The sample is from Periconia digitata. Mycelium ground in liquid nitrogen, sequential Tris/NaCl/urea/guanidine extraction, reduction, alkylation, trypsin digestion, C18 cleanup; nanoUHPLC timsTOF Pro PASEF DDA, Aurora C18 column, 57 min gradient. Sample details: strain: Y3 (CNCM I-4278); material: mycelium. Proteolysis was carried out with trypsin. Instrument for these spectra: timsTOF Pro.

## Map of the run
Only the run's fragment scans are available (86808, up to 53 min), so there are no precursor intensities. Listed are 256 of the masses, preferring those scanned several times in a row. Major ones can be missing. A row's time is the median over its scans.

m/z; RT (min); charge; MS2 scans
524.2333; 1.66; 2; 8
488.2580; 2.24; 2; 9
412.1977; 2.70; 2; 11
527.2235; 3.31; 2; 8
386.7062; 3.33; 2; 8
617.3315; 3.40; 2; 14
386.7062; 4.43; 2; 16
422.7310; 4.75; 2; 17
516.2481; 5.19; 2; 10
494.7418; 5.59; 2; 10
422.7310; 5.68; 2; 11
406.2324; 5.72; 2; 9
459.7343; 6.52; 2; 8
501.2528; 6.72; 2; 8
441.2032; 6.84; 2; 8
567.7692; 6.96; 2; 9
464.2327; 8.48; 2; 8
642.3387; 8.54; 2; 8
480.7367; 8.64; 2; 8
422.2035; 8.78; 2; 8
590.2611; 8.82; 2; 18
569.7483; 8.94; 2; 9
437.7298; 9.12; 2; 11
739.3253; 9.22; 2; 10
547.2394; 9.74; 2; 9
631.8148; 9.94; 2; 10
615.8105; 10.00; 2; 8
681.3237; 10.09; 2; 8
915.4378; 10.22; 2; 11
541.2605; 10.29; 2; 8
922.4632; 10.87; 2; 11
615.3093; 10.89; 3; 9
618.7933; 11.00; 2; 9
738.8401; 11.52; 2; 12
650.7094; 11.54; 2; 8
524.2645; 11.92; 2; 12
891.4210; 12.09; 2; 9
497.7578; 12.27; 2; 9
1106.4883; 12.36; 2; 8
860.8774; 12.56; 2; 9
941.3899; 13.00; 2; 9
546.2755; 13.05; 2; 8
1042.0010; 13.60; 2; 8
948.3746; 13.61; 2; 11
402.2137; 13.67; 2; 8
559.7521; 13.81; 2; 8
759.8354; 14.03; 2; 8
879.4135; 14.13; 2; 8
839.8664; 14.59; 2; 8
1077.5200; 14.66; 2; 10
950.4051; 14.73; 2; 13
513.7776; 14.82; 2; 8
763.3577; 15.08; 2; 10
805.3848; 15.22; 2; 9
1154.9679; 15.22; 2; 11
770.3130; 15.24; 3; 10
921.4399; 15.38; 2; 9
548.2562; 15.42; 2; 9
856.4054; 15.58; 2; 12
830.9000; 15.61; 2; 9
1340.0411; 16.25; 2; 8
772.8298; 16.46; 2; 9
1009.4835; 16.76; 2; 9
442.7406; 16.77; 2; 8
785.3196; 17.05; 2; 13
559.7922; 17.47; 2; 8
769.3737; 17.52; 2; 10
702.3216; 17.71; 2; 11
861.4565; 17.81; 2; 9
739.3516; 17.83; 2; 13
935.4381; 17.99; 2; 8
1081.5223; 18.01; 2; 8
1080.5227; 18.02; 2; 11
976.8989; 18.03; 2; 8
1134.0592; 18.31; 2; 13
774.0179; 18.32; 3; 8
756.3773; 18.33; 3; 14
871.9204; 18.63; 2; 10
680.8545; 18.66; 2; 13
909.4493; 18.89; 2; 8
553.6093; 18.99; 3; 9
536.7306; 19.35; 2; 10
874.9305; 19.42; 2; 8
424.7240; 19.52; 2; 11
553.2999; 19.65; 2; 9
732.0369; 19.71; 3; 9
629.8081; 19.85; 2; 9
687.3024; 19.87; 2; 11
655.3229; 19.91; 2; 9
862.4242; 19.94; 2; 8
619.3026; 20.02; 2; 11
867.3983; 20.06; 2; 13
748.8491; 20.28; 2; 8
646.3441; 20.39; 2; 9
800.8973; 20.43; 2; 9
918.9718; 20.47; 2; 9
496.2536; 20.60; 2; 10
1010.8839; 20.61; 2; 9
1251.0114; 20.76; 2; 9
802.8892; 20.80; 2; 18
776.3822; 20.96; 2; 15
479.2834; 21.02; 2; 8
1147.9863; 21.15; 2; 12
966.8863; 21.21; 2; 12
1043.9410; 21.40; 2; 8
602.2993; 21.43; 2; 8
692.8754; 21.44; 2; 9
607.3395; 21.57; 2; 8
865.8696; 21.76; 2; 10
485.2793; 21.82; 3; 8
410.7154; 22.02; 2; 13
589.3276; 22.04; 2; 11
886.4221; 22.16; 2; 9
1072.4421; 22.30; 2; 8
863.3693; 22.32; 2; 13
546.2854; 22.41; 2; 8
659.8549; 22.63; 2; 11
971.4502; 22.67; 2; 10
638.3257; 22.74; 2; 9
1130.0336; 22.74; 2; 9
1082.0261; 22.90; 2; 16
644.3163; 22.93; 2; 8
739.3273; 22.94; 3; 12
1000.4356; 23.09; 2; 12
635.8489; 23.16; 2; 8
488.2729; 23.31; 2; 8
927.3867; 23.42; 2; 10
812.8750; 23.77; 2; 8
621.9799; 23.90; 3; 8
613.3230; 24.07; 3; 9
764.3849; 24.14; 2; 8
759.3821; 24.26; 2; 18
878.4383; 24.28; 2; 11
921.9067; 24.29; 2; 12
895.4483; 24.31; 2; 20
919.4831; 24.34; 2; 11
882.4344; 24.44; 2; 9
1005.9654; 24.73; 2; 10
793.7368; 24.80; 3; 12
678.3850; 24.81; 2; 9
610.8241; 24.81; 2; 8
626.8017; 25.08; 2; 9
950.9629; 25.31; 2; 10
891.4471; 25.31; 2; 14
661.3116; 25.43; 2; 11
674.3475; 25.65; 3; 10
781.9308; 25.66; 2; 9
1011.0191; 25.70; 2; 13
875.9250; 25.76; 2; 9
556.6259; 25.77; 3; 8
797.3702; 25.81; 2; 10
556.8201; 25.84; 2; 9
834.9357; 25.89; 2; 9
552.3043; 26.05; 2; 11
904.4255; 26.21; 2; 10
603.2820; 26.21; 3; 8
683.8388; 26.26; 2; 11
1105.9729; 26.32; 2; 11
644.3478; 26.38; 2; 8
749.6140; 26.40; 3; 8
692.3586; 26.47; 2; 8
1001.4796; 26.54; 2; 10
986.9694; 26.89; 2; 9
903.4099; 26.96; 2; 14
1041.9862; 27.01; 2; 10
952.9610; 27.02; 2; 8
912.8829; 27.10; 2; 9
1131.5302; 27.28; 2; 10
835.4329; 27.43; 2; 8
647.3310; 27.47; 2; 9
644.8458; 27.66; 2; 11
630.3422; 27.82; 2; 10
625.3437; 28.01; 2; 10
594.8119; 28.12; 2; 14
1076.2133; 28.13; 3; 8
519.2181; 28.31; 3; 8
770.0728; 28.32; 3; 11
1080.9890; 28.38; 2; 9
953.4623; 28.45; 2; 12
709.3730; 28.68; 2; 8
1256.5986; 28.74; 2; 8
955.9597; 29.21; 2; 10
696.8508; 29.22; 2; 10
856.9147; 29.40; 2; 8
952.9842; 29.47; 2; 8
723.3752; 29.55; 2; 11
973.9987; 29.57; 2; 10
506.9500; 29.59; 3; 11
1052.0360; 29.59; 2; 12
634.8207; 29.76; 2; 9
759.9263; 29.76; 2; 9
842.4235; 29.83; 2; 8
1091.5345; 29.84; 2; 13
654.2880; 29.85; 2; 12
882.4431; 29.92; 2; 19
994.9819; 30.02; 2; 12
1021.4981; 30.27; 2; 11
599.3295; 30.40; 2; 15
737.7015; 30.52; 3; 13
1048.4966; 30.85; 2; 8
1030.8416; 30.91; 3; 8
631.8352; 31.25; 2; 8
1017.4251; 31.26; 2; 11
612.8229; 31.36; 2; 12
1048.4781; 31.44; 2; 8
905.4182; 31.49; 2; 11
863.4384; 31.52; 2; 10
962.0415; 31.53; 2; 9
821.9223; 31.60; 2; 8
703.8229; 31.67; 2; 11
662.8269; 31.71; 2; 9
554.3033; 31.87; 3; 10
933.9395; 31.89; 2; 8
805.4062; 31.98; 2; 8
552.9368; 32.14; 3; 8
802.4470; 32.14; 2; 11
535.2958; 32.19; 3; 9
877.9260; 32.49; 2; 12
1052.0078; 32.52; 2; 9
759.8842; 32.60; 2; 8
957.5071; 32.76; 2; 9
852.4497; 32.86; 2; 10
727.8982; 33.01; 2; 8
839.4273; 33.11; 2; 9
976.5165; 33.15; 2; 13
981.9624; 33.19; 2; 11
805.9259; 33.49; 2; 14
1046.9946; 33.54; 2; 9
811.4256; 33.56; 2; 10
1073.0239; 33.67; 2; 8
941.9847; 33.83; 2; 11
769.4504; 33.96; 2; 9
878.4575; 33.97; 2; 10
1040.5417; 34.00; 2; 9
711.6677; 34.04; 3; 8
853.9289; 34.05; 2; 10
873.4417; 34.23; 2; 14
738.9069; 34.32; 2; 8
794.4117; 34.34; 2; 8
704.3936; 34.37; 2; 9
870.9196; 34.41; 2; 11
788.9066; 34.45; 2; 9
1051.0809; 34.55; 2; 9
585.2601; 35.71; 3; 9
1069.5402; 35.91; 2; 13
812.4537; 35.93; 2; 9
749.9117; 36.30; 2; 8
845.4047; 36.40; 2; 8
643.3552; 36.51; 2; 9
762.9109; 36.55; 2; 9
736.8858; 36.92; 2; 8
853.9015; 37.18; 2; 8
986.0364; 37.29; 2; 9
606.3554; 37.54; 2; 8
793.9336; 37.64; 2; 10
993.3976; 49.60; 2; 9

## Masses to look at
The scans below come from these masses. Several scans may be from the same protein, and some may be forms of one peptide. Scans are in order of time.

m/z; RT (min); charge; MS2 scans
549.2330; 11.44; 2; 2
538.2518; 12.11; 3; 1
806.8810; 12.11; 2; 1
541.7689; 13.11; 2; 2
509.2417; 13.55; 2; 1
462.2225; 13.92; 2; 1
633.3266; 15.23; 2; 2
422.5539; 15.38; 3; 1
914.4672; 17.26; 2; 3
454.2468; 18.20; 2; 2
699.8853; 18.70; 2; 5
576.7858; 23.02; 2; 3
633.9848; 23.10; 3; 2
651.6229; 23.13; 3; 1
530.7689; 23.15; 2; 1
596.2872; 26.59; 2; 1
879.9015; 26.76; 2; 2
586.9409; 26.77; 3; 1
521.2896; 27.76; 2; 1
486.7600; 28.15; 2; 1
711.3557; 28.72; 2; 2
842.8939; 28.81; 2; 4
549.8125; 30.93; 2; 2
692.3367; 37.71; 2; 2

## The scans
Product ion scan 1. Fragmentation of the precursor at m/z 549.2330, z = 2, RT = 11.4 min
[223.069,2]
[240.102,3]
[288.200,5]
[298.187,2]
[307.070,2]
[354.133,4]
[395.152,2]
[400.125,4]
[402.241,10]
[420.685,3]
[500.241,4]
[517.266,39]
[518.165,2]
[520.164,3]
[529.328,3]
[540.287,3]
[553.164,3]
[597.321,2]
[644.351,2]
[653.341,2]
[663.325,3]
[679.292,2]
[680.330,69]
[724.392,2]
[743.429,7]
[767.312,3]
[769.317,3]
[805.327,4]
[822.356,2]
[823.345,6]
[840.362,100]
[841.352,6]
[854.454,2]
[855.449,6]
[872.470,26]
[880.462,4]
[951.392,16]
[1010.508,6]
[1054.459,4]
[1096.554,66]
Possible identities:
- EQC[Carbamidomethyl]YDNLR	secure
From: Coronin (PDIGIT_LOCUS10361, A0A9W4XX81)
Peaks accounted for:
- y2, 288.20
- y3, 402.24
- y4, 517.27
- y5, 680.33
- y6, 840.36
- y6++, 420.69
- y4-NH3, 500.24
- y6-H2O, 822.36
- y6-NH3, 823.35
- y7-NH3, 951.39
- b3-H2O, 400.13
- int C[Carbamidomethyl]YDN, 553.16

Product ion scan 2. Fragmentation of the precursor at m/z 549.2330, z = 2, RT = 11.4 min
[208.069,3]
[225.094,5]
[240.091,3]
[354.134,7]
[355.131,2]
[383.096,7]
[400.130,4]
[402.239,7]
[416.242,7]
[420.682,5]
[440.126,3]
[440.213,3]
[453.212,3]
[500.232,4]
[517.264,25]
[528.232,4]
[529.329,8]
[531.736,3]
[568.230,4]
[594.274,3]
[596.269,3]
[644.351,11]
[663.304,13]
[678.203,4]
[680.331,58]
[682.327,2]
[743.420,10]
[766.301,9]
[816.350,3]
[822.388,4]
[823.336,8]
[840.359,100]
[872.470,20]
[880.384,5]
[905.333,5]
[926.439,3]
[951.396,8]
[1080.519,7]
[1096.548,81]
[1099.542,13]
Same precursor as scan 1 and at about the same time. The peaks in common include that scan's y3, y4, y5, y6 and y6++.
Possible identities:
- EQC[Carbamidomethyl]YDNLR	secure
From: Coronin (PDIGIT_LOCUS10361, A0A9W4XX81)
Peaks accounted for:
- y3, 402.24
- y4, 517.26
- y5, 680.33
- y6, 840.36
- y6++, 420.68
- y4-NH3, 500.23
- y5-NH3, 663.30
- y6-NH3, 823.34
- y7-NH3, 951.40
- b2-H2O, 240.09
- b3-H2O, 400.13
- b5-H2O, 678.20
- b7-H2O, 905.33

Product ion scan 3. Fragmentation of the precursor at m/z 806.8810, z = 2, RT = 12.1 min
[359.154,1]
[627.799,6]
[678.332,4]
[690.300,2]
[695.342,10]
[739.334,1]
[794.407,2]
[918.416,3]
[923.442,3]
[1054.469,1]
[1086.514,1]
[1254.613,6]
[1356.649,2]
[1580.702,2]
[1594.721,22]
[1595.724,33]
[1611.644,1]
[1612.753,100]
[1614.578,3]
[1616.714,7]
Possible identities:
- QETPAYEVPGHEGAK	probable
From: Coronin (PDIGIT_LOCUS10361, A0A9W4XX81)
Peaks accounted for:
- y7, 695.34
- y8, 794.41
- y9, 923.44
- y10, 1086.51
- y12, 1254.61
- y12++, 627.80
- y13++, 678.33
- b3, 359.15
- b6, 690.30
- b8, 918.42
- b10-H2O, 1054.47
- parent, 1612.75

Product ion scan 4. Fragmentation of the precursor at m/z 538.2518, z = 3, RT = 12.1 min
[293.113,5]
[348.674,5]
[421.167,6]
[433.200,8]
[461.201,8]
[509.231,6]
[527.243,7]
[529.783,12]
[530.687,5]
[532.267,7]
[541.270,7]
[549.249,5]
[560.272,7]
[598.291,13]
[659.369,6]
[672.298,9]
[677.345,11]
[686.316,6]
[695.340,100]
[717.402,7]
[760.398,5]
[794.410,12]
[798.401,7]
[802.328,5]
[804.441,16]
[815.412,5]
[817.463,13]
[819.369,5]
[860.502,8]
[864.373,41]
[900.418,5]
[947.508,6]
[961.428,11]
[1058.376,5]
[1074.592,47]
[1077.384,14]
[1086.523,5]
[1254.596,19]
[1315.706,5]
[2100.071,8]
Same neutral mass as scan 3, at another charge and at about the same time. Shared peaks include scan 3's y7, y8, y10 and y12.
Possible identities:
- QETPAYEVPGHEGAK	probable
From: Coronin (PDIGIT_LOCUS10361, A0A9W4XX81)
Peaks accounted for:
- y5, 541.27
- y6, 598.29
- y7, 695.34
- y8, 794.41
- y10, 1086.52
- y12, 1254.60
- b5, 527.24
- b5-H2O, 509.23
- b6-H2O, 672.30
- b7-NH3, 802.33
- int YE, 293.11
- int PAYE, 461.20
- int PAYEV, 560.27

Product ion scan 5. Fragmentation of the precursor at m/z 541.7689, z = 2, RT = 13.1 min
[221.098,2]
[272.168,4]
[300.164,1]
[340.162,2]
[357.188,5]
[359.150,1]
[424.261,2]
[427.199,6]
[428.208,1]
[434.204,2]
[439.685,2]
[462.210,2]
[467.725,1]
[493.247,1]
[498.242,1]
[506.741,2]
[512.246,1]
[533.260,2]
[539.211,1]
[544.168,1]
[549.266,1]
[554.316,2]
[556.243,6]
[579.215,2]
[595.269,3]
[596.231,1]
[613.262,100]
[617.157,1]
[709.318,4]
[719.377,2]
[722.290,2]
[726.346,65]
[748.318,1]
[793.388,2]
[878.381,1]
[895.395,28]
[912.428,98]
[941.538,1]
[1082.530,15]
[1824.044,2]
Possible identities:
- AVWLGEHDR	secure
From: Coronin (PDIGIT_LOCUS10361, A0A9W4XX81)
Peaks accounted for:
- y3, 427.20
- y4, 556.24
- y5, 613.26
- y6, 726.35
- y7, 912.43
- b3, 357.19
- b7, 793.39
- y4-NH3, 539.21
- y5-NH3, 596.23
- y6-NH3, 709.32
- y7-NH3, 895.40
- parent-NH3++, 533.26
- parent, 1082.53

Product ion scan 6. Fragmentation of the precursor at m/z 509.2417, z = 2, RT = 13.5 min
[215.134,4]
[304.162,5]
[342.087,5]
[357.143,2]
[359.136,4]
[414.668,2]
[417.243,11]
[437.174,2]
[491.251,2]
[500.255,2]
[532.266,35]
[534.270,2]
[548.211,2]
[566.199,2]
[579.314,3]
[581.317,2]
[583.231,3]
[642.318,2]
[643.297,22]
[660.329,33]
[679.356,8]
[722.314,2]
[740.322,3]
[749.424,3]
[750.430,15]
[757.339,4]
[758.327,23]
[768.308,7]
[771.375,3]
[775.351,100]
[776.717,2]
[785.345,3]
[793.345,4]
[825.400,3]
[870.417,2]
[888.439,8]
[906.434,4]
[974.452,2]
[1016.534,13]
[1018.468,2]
Possible identities:
- ELDQDIER	secure
From: NIPSNAP domain-containing protein (PDIGIT_LOCUS9919, A0A9W4XM99)
Peaks accounted for:
- y2, 304.16
- y3, 417.24
- y4, 532.27
- y5, 660.33
- y6, 775.35
- y7, 888.44
- y5-H2O, 642.32
- y5-NH3, 643.30
- y6-H2O, 757.34
- y6-NH3, 758.33
- y7-H2O, 870.42
- b5-H2O, 583.23

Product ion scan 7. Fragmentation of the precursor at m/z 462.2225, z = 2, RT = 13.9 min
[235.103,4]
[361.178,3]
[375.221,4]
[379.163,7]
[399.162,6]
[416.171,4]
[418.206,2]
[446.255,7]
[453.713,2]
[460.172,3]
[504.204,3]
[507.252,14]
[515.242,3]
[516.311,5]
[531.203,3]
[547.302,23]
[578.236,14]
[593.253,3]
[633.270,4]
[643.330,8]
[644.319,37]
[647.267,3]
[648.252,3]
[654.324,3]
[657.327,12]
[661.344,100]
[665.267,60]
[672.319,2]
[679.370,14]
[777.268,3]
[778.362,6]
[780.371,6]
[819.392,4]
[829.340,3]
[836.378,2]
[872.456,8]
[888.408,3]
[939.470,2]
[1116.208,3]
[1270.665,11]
Possible identities:
- DFNTAEVK	favoured
From: Uncharacterized protein (PDIGIT_LOCUS8966, A0A9W4UKG1), if the peptide is right
Peaks accounted for:
- y3, 375.22
- y4, 446.26
- y5, 547.30
- y6, 661.34
- y6-H2O, 643.33
- y6-NH3, 644.32
- parent-NH3++, 453.71

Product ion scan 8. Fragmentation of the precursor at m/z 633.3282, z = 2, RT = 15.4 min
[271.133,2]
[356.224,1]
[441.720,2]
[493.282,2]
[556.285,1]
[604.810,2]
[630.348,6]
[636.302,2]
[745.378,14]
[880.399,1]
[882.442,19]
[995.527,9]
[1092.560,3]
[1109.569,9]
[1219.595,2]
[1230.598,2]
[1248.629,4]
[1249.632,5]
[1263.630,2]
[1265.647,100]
Possible identities:
- GVNLHDNEVLR	secure
From: Coronin (PDIGIT_LOCUS10361, A0A9W4XX81)
Peaks accounted for:
- y5, 630.35
- y6, 745.38
- y7, 882.44
- y7++, 441.72
- y8, 995.53
- y9, 1109.57
- y10++, 604.81
- b3, 271.13
- b6, 636.30
- y9-NH3, 1092.56
- parent, 1265.65

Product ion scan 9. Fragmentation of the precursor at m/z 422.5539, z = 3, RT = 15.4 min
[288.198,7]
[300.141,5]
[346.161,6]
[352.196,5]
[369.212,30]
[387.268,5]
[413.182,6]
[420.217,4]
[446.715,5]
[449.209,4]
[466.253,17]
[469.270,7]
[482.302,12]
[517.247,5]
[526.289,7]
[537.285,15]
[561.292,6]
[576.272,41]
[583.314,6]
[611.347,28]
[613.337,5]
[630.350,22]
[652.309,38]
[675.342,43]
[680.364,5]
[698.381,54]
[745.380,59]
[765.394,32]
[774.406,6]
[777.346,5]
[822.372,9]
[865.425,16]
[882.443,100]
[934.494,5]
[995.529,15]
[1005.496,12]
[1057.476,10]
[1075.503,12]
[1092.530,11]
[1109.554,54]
Same neutral mass as scan 8, at another charge and at about the same time. Recurring here: scan 8's y5, y6, y7, y8 and y9.
Possible identities:
- GVNLHDNEVLR	secure
From: Coronin (PDIGIT_LOCUS10361, A0A9W4XX81)
Peaks accounted for:
- y2, 288.20
- y3, 387.27
- y5, 630.35
- y6, 745.38
- y7, 882.44
- y8, 995.53
- y9, 1109.55
- y5-NH3, 613.34
- y7-NH3, 865.43
- y9-NH3, 1092.53

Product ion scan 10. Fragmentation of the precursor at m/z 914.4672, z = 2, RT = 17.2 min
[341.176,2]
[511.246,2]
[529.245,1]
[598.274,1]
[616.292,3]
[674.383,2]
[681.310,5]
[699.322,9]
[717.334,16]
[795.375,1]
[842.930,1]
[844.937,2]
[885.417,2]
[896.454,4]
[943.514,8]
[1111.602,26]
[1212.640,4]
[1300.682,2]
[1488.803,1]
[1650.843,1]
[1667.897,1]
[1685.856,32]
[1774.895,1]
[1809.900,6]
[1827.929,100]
Possible identities:
- AAPTSTSTPAPTASGAAAGLK	probable
From: Coronin (PDIGIT_LOCUS10361, A0A9W4XX81)
Peaks accounted for:
- y8, 674.38
- y11, 943.51
- y13, 1111.60
- y14, 1212.64
- y19, 1685.86
- b4, 341.18
- b7, 616.29
- b8, 717.33
- b10, 885.42
- b6-H2O, 511.25
- b7-H2O, 598.27
- b8-H2O, 699.32
- parent, 1827.93

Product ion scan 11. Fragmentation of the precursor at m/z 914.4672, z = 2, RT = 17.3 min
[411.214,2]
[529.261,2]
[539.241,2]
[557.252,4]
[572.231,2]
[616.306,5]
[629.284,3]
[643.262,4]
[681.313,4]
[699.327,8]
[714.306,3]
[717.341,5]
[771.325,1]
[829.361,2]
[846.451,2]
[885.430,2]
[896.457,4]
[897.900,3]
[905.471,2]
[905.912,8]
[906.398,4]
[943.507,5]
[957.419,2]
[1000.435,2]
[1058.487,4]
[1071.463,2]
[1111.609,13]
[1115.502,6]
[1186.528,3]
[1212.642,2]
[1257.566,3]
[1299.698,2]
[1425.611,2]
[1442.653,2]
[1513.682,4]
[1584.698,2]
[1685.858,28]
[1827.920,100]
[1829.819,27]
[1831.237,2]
Same precursor as scan 10 and at about the same time. Recurring here: that scan's b8, b10, y11, y13, y14 and y19.
Possible identities:
- AAPTSTSTPAPTASGAAAGLK	probable
From: Coronin (PDIGIT_LOCUS10361, A0A9W4XX81)
Peaks accounted for:
- y11, 943.51
- y13, 1111.61
- y14, 1212.64
- y15, 1299.70
- y19, 1685.86
- b6, 529.26
- b8, 717.34
- b10, 885.43
- b8-H2O, 699.33
- parent-H2O++, 905.47

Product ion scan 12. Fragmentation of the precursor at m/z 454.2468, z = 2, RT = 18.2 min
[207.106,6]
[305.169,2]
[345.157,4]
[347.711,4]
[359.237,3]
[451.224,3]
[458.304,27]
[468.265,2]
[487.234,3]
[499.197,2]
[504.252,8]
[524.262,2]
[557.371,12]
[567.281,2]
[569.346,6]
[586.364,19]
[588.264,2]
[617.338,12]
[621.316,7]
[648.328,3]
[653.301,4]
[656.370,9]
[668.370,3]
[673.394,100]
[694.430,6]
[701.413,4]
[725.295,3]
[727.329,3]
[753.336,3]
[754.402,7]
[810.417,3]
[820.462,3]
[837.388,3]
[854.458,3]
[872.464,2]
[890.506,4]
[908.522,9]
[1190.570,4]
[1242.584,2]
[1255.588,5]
Possible identities:
- SFSQVLAR	secure
From: NIPSNAP domain-containing protein (PDIGIT_LOCUS9919, A0A9W4XM99)
Peaks accounted for:
- y3, 359.24
- y4, 458.30
- y5, 586.36
- y6, 673.39
- y7, 820.46
- y6-NH3, 656.37

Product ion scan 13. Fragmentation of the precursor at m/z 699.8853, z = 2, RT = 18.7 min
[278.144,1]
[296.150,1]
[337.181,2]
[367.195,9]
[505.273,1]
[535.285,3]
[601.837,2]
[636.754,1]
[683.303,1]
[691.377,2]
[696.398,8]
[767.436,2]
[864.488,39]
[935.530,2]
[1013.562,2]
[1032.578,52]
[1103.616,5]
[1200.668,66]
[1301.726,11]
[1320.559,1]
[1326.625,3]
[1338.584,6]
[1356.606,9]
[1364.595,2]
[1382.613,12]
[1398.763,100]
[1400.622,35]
Possible identities:
- PTPAPAPAPEPVVR	secure
From: Coronin (PDIGIT_LOCUS10361, A0A9W4XX81)
Peaks accounted for:
- y6, 696.40
- y7, 767.44
- y8, 864.49
- y9, 935.53
- y10, 1032.58
- y11, 1103.62
- y12, 1200.67
- y13, 1301.73
- b4, 367.20
- b6, 535.29
- parent-NH3++, 691.38
- parent, 1398.76
- int PAPAPA, 505.27

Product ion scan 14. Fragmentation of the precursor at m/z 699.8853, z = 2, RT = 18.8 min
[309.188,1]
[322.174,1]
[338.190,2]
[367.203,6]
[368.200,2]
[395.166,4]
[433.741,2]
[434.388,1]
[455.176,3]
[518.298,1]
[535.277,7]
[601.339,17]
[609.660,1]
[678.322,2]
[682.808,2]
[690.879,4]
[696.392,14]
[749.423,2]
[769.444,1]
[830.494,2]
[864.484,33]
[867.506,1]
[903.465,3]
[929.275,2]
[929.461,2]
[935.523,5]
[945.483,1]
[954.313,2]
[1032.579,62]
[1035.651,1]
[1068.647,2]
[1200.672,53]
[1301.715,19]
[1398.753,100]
Same precursor as scan 13 and at about the same time. Shared peaks include scan 13's b4, b6, y6, y8, y9, y10, y12 and y13.
Possible identities:
- PTPAPAPAPEPVVR	secure
From: Coronin (PDIGIT_LOCUS10361, A0A9W4XX81)
Peaks accounted for:
- y6, 696.39
- y8, 864.48
- y9, 935.52
- y10, 1032.58
- y12, 1200.67
- y13, 1301.72
- b4, 367.20
- b6, 535.28
- b10, 929.46
- y7-H2O, 749.42
- parent-H2O++, 690.88
- parent, 1398.75

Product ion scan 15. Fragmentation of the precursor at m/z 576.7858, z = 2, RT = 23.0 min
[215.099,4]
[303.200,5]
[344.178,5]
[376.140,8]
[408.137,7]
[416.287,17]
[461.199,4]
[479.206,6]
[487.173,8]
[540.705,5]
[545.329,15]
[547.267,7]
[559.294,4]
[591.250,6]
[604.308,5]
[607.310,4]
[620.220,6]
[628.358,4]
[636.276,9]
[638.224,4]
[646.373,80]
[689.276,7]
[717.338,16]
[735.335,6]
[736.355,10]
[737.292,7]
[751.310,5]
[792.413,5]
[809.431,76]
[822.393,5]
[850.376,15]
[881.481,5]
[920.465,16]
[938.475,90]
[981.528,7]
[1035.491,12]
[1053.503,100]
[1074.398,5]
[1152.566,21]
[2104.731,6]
Possible identities:
- VDEYTELVGK	secure
From: NIPSNAP domain-containing protein (PDIGIT_LOCUS9919, A0A9W4XM99)
Peaks accounted for:
- y3, 303.20
- y4, 416.29
- y5, 545.33
- y6, 646.37
- y7, 809.43
- y8, 938.48
- y9, 1053.50
- b2, 215.10
- b6, 737.29
- b7, 850.38
- y6-H2O, 628.36
- y7-NH3, 792.41
- y8-H2O, 920.47
- y9-H2O, 1035.49
- parent, 1152.57
- int TEL, 344.18
- int DEY, 408.14

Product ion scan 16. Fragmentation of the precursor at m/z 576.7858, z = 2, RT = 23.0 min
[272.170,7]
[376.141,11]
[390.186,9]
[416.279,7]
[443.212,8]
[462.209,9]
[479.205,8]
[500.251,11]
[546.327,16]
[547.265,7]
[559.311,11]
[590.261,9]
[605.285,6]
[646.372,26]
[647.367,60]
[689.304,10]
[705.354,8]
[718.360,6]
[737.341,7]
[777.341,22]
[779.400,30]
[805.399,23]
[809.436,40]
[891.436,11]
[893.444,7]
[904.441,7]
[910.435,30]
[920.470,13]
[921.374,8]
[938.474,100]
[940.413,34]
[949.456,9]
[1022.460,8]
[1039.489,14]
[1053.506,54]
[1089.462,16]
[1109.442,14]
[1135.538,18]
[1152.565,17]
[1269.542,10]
The same precursor as scan 15 and at about the same time. The peaks in common include scan 15's y4, y6, y7, y8 and y9.
Possible identities:
- VDEYTELVGK	secure
From: NIPSNAP domain-containing protein (PDIGIT_LOCUS9919, A0A9W4XM99)
Peaks accounted for:
- y4, 416.28
- y6, 646.37
- y7, 809.44
- y8, 938.47
- y9, 1053.51
- b8, 949.46
- y8-H2O, 920.47
- parent, 1152.57

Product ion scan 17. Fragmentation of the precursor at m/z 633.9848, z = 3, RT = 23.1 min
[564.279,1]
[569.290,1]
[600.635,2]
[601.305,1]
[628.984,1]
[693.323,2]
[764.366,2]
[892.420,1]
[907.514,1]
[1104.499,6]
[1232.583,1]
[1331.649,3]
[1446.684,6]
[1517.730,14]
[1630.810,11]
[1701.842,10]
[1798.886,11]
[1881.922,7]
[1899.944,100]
Possible identities:
- TPALADVKPDGAAEFNQR	secure
From: NIPSNAP domain-containing protein (PDIGIT_LOCUS9919, A0A9W4XM99)
Peaks accounted for:
- y4, 564.28
- y5, 693.32
- y6, 764.37
- y8, 892.42
- y10, 1104.50
- y11, 1232.58
- y12, 1331.65
- y13, 1446.68
- y14, 1517.73
- y15, 1630.81
- y16, 1701.84
- y17, 1798.89
- b6, 569.29
- parent, 1899.94

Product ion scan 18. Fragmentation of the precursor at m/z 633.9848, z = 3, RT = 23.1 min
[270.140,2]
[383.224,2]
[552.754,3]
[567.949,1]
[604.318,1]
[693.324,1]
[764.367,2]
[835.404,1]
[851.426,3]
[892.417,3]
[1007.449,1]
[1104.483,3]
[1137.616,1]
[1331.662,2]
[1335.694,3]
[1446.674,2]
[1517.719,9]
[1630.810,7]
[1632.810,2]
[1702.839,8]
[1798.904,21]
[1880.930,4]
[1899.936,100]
Same precursor as scan 17 and at about the same time. The peaks in common include scan 17's y6, y8, y10, y12, y13, y14, y15 and y17.
Possible identities:
- TPALADVKPDGAAEFNQR	secure
From: NIPSNAP domain-containing protein (PDIGIT_LOCUS9919, A0A9W4XM99)
Peaks accounted for:
- y5, 693.32
- y6, 764.37
- y7, 835.40
- y8, 892.42
- y9, 1007.45
- y10, 1104.48
- y10++, 552.75
- y12, 1331.66
- y13, 1446.67
- y14, 1517.72
- y15, 1630.81
- y16++, 851.43
- y16+++, 567.95
- y17, 1798.90
- b3, 270.14
- b4, 383.22
- b13++, 604.32
- parent, 1899.94

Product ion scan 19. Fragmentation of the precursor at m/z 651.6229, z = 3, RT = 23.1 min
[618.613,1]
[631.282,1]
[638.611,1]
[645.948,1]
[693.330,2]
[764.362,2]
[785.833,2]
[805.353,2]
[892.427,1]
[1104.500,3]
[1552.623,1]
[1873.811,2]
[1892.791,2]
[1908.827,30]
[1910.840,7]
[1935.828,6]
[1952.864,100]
Possible identities:
- TPALADVKPDGAAEFNQR with an iron(III) ion in place of three protons (+52.911 Da); the site is not settled	uncertain
From: NIPSNAP domain-containing protein (PDIGIT_LOCUS9919, A0A9W4XM99), if the peptide is right
Peaks accounted for:
- y5, 693.33
- y6, 764.36
- y8, 892.43
- y10, 1104.50
- y14++, 785.83
- y14-H2O, 1552.62
- parent-NH3+++, 645.95
- parent, 1952.86

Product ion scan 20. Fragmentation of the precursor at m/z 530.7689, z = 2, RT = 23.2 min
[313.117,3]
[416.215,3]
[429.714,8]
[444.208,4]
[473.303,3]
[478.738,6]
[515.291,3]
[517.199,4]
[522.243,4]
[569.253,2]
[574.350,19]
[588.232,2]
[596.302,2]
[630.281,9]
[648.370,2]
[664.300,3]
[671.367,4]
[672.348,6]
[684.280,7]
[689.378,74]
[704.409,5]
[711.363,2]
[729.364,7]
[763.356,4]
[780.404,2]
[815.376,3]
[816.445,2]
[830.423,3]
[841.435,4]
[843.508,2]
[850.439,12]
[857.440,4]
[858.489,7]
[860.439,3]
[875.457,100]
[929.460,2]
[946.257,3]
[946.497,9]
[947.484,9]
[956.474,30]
Possible identities:
- NAWDTNLVK	secure
From: Coronin (PDIGIT_LOCUS10361, A0A9W4XX81)
Peaks accounted for:
- y4, 473.30
- y5, 574.35
- y6, 689.38
- y7, 875.46
- y8, 946.50
- b5, 588.23
- b7, 815.38
- y6-H2O, 671.37
- y6-NH3, 672.35
- y7-H2O, 857.44
- y7-NH3++, 429.71
- y8-NH3, 929.46
- b6-H2O, 684.28
- int DTNL, 444.21
- int WDTN, 517.20

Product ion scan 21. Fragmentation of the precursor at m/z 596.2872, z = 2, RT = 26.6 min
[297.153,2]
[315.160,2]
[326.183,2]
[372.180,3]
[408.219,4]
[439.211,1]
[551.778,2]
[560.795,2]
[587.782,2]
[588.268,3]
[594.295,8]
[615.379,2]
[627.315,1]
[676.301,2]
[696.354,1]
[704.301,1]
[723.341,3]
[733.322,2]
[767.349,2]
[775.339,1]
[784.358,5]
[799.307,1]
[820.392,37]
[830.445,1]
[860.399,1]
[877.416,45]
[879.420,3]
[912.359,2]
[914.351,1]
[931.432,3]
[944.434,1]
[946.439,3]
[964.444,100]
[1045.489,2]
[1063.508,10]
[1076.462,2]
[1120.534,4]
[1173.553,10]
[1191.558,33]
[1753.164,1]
Possible identities:
- AGVSGPEWFGGK	secure
From: Coronin (PDIGIT_LOCUS10361, A0A9W4XX81)
Peaks accounted for:
- y4, 408.22
- y5, 594.30
- y6, 723.34
- y7, 820.39
- y8, 877.42
- y8++, 439.21
- y9, 964.44
- y10, 1063.51
- y11, 1120.53
- b4, 315.16
- b5, 372.18
- b8, 784.36
- b9, 931.43
- y8-NH3, 860.40
- y9-H2O, 946.44
- y10-H2O, 1045.49
- b4-H2O, 297.15
- parent-NH3++, 587.78

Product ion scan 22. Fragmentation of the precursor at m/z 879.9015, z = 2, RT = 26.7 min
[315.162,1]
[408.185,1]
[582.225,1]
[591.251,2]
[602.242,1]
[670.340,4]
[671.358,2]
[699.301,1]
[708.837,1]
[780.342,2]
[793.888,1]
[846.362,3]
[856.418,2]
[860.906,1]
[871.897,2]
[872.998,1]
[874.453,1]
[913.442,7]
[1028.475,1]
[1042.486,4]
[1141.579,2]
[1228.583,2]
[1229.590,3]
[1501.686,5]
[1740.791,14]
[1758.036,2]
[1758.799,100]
Possible identities:
- EQSWSVEGWGETVHK	secure
From: NIPSNAP domain-containing protein (PDIGIT_LOCUS9919, A0A9W4XM99)
Peaks accounted for:
- y6, 670.34
- y7, 856.42
- y8, 913.44
- y9, 1042.49
- y11, 1228.58
- y13, 1501.69
- b7, 846.36
- b6-H2O, 699.30
- parent, 1758.80

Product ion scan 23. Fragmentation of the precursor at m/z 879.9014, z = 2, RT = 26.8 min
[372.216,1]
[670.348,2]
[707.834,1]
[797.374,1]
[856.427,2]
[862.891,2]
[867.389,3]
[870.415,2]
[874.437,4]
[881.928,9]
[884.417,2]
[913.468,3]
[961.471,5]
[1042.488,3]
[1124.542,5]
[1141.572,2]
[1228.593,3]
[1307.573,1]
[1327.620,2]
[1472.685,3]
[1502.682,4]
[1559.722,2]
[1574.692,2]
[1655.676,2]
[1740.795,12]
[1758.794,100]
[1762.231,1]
Same precursor as scan 22 and at about the same time. Recurring here: that scan's y6, y7, y9 and y11.
Possible identities:
- EQSWSVEGWGETVHK	probable
From: NIPSNAP domain-containing protein (PDIGIT_LOCUS9919, A0A9W4XM99)
Peaks accounted for:
- y6, 670.35
- y7, 856.43
- y9, 1042.49
- y10, 1141.57
- y11, 1228.59
- y12++, 707.83
- y10-NH3, 1124.54
- parent, 1758.79

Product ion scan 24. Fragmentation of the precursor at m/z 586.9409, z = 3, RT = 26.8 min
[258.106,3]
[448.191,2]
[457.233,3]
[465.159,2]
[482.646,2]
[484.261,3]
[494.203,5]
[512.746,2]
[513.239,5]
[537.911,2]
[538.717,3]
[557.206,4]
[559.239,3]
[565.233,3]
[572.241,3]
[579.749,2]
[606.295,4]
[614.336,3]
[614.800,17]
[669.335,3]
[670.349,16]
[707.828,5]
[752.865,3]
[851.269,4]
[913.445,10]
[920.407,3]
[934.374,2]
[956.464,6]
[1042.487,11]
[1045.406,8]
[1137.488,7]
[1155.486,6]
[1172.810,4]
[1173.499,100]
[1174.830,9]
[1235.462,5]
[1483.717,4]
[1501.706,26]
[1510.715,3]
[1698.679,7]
The same neutral mass as scan 22, in a different charge state and at about the same time. The peaks in common include scan 22's y6, y8, y9 and y13.
Possible identities:
- EQSWSVEGWGETVHK	probable
From: NIPSNAP domain-containing protein (PDIGIT_LOCUS9919, A0A9W4XM99)
Peaks accounted for:
- y6, 670.35
- y8, 913.45
- y8++, 457.23
- y9, 1042.49
- y11++, 614.80
- y12++, 707.83
- y13, 1501.71
- b2, 258.11
- y9-H2O++, 512.75
- y9-NH3++, 513.24
- y11-NH3++, 606.30
- y13-H2O, 1483.72

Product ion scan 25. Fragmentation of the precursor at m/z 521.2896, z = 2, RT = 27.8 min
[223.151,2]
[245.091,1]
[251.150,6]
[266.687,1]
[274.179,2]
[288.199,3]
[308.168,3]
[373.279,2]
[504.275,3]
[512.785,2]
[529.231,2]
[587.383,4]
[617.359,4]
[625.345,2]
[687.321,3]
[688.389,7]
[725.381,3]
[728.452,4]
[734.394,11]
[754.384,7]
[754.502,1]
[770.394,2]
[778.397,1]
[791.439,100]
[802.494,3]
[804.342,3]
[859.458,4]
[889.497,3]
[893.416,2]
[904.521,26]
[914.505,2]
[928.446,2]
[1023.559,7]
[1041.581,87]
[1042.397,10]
Possible identities:
- HLGGLFELR	secure
From: NIPSNAP domain-containing protein (PDIGIT_LOCUS9919, A0A9W4XM99)
Peaks accounted for:
- y2, 288.20
- y7, 791.44
- y8, 904.52
- b2, 251.15
- b3, 308.17
- b6, 625.35
- b7, 754.38
- a2, 223.15
- parent-NH3++, 512.79
- parent, 1041.58

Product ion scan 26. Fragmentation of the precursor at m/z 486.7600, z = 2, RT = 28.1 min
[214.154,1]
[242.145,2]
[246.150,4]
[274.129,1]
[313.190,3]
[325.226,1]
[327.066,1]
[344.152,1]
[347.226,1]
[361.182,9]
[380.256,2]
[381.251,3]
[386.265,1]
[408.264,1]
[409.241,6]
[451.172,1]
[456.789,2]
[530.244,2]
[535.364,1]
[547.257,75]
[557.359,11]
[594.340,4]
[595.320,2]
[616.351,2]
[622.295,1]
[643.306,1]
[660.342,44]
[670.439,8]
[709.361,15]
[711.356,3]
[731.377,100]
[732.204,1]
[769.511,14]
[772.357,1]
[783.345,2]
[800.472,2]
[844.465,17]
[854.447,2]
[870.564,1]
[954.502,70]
Possible identities:
- QLALWDAR	secure
From: Coronin (PDIGIT_LOCUS10361, A0A9W4XX81)
Peaks accounted for:
- y3, 361.18
- y4, 547.26
- y5, 660.34
- y6, 731.38
- y7, 844.47
- b3, 313.19
- y3-NH3, 344.15
- y4-NH3, 530.24
- b4-H2O, 408.26
- b4-NH3, 409.24
- b5-H2O, 594.34
- b5-NH3, 595.32
- b6-H2O, 709.36
- a2, 214.15
Looks chimeric with: TTVIPIISK, charge 2, m/z 486.30; its peaks: y3 347.23, y5 557.36, y7 769.51, y8 870.56

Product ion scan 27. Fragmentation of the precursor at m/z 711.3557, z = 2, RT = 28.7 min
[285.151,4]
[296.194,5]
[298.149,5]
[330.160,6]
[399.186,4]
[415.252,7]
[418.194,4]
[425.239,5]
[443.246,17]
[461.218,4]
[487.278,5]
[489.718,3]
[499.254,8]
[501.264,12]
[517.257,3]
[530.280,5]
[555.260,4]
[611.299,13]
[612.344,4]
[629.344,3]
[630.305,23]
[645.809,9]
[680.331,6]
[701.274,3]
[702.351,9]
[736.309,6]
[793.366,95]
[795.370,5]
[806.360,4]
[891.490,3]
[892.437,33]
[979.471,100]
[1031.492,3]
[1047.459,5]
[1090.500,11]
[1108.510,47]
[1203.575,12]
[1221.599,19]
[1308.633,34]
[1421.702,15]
Possible identities:
- ISLESVYEGEAPK	secure
From: Coronin (PDIGIT_LOCUS10361, A0A9W4XX81)
Peaks accounted for:
- y5, 501.26
- y6, 630.31
- y7, 793.37
- y8, 892.44
- y9, 979.47
- y10, 1108.51
- y11, 1221.60
- y11++, 611.30
- y12, 1308.63
- b4, 443.25
- b5, 530.28
- b6, 629.34
- y10-H2O, 1090.50
- y11-H2O, 1203.58
- y12-H2O++, 645.81
- b3-H2O, 296.19
- b4-H2O, 425.24
- a4, 415.25
- parent-H2O++, 702.35
- parent, 1421.70

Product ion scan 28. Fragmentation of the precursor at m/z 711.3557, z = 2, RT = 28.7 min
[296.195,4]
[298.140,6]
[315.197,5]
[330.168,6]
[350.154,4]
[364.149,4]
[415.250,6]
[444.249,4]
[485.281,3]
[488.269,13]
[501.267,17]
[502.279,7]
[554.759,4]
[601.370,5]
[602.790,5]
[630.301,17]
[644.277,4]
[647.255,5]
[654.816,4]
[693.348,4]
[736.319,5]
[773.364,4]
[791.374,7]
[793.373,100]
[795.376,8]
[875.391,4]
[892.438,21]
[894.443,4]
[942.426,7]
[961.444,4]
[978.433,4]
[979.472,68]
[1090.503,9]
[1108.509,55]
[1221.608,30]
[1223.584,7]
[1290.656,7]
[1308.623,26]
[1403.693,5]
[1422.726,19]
The same precursor as scan 27 and at about the same time. Shared peaks include that scan's y5, y6, y7, y8, y9, y10, y11 and y12.
Possible identities:
- ISLESVYEGEAPK	secure
From: Coronin (PDIGIT_LOCUS10361, A0A9W4XX81)
Peaks accounted for:
- y3, 315.20
- y4, 444.25
- y5, 501.27
- y6, 630.30
- y7, 793.37
- y8, 892.44
- y9, 979.47
- y10, 1108.51
- y10++, 554.76
- y11, 1221.61
- y12, 1308.62
- y12++, 654.82
- y9-H2O, 961.44
- y10-H2O, 1090.50
- y11-NH3++, 602.79
- b3-H2O, 296.20
- int EAP, 298.14

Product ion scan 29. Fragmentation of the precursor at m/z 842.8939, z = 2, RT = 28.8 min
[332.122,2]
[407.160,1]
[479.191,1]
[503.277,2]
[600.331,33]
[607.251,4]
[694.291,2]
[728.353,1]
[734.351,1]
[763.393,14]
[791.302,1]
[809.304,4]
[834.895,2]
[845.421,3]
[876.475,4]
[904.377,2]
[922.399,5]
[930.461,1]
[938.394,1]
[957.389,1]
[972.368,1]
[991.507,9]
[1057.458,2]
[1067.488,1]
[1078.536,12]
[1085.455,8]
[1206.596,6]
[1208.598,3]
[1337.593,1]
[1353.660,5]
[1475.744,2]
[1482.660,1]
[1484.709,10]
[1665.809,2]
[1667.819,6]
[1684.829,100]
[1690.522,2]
Possible identities:
- AEMFQSDIYPPTTGK	secure
From: Coronin (PDIGIT_LOCUS10361, A0A9W4XX81)
Peaks accounted for:
- y5, 503.28
- y6, 600.33
- y7, 763.39
- y8, 876.48
- y9, 991.51
- y10, 1078.54
- y11, 1206.60
- y12, 1353.66
- y13, 1484.71
- b3, 332.12
- b4, 479.19
- b5, 607.25
- b6, 694.29
- b7, 809.30
- b8, 922.40
- b9, 1085.46
- y13-NH3++, 734.35
- b7-H2O, 791.30
- b8-H2O, 904.38
- a9, 1057.46

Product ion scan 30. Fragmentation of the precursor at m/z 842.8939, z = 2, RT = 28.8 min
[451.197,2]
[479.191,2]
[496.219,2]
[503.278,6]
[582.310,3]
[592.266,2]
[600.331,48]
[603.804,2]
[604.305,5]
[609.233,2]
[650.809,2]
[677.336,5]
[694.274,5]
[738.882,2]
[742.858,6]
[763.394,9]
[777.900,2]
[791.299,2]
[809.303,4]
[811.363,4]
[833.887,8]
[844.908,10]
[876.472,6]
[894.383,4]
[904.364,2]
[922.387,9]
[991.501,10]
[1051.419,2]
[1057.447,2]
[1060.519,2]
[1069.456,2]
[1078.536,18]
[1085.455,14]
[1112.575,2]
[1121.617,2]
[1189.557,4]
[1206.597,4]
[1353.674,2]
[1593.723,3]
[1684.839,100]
Same precursor as scan 29 and at about the same time. The peaks in common include scan 29's y5, y6, y7, y8, y9, y10, y11 and y12.
Possible identities:
- AEMFQSDIYPPTTGK	secure
From: Coronin (PDIGIT_LOCUS10361, A0A9W4XX81)
Peaks accounted for:
- y5, 503.28
- y6, 600.33
- y7, 763.39
- y8, 876.47
- y9, 991.50
- y10, 1078.54
- y11, 1206.60
- y11++, 603.80
- y12, 1353.67
- y12++, 677.34
- y13++, 742.86
- b4, 479.19
- b6, 694.27
- b7, 809.30
- b8, 922.39
- b9, 1085.46
- y6-H2O, 582.31
- y10-H2O, 1060.52
- y11-NH3, 1189.56
- b7-H2O, 791.30
- b8-H2O, 904.36
- a4, 451.20
- parent-H2O++, 833.89

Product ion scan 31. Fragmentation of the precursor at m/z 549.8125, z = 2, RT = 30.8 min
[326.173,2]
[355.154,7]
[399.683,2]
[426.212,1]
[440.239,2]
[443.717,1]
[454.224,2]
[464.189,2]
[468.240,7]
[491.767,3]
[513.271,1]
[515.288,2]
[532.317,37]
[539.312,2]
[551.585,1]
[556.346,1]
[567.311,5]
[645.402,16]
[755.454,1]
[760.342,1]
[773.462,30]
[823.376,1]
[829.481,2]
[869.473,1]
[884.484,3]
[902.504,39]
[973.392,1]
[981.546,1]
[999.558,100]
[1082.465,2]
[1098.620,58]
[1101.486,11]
Possible identities:
- VPEQIPLFR	secure
From: Coronin (PDIGIT_LOCUS10361, A0A9W4XX81)
Peaks accounted for:
- y4, 532.32
- y5, 645.40
- y6, 773.46
- y7, 902.50
- y8, 999.56
- b3, 326.17
- b4, 454.22
- b5, 567.31
- y4-NH3, 515.29
- y7-H2O, 884.48
- y8-H2O, 981.55
- y8-NH3++, 491.77
- a5, 539.31
- parent, 1098.62
- int PEQI, 468.24

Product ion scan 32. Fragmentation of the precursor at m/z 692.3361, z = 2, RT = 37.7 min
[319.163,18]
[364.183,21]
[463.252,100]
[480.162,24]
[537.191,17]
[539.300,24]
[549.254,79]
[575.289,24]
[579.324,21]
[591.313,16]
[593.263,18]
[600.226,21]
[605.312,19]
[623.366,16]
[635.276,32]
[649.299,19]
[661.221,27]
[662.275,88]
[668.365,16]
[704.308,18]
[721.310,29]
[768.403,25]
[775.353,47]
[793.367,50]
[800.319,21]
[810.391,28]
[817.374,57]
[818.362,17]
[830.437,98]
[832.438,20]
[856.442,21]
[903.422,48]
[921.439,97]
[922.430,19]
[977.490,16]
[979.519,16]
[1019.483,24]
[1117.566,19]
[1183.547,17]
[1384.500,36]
Possible identities:
- TVNDSYIQPISF	favoured
From: Coronin (PDIGIT_LOCUS10361, A0A9W4XX81), if the peptide is right
Peaks accounted for:
- y4, 463.25
- y5, 591.31
- y10, 1183.55
- b7, 793.37
- b8, 921.44
- b6-H2O, 662.28
- b7-H2O, 775.35
- b8-H2O, 903.42
- int SYI, 364.18

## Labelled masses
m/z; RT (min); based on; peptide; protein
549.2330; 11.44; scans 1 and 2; EQC[Carbamidomethyl]YDNLR; Coronin (A0A9W4XX81)
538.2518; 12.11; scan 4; QETPAYEVPGHEGAK; Coronin (A0A9W4XX81)
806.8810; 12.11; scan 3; QETPAYEVPGHEGAK; Coronin (A0A9W4XX81)
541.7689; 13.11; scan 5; AVWLGEHDR; Coronin (A0A9W4XX81)
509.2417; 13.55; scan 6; ELDQDIER; NIPSNAP domain-containing protein (A0A9W4XM99)
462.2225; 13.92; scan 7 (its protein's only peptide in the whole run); DFNTAEVK (uncertain); Uncharacterized protein (A0A9W4UKG1), if the peptide is right (rests on one peptide)
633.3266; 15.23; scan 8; GVNLHDNEVLR; Coronin (A0A9W4XX81)
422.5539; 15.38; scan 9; GVNLHDNEVLR; Coronin (A0A9W4XX81)
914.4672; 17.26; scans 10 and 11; AAPTSTSTPAPTASGAAAGLK; Coronin (A0A9W4XX81)
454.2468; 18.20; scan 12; SFSQVLAR; NIPSNAP domain-containing protein (A0A9W4XM99)
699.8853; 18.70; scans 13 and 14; PTPAPAPAPEPVVR; Coronin (A0A9W4XX81)
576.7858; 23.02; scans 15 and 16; VDEYTELVGK; NIPSNAP domain-containing protein (A0A9W4XM99)
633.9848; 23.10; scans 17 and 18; TPALADVKPDGAAEFNQR; NIPSNAP domain-containing protein (A0A9W4XM99)
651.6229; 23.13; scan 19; TPALADVKPDGAAEFNQR with an iron(III) ion in place of three protons (+52.911 Da) (unlocalised) (only a guess); NIPSNAP domain-containing protein (A0A9W4XM99), if the peptide is right
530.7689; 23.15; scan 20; NAWDTNLVK; Coronin (A0A9W4XX81)
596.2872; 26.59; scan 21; AGVSGPEWFGGK; Coronin (A0A9W4XX81)
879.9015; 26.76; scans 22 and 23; EQSWSVEGWGETVHK; NIPSNAP domain-containing protein (A0A9W4XM99)
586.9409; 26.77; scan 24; EQSWSVEGWGETVHK; NIPSNAP domain-containing protein (A0A9W4XM99)
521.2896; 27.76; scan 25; HLGGLFELR; NIPSNAP domain-containing protein (A0A9W4XM99)
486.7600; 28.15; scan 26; QLALWDAR; Coronin (A0A9W4XX81)
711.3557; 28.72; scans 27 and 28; ISLESVYEGEAPK; Coronin (A0A9W4XX81)
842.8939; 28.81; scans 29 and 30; AEMFQSDIYPPTTGK; Coronin (A0A9W4XX81)
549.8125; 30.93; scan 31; VPEQIPLFR; Coronin (A0A9W4XX81)
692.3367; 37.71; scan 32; TVNDSYIQPISF (uncertain); Coronin (A0A9W4XX81), if the peptide is right

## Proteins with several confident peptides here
- Scans 1, 2, 3, 4, 5, 8, 9, 10, 11, 13, 14, 20, 21, 26, 27, 28, 29, 30 and 31: 12 peptides of Coronin (PDIGIT_LOCUS10361, A0A9W4XX81). These scans cover residues 22-29, 33-41, 70-78, 210-224, 228-236, 249-256, 329-339, 360-374, 376-387, 394-406, 431-444 and 529-549 of its 618 residues. Scan 32 may belong here too.
- Scans 6, 12, 15, 16, 17, 18, 22, 23, 24 and 25: 6 peptides of NIPSNAP domain-containing protein (PDIGIT_LOCUS9919, A0A9W4XM99). These scans cover residues 42-59, 107-122, 139-148, 234-242 and 302-316 of its 338 residues. Scan 19 may belong here too.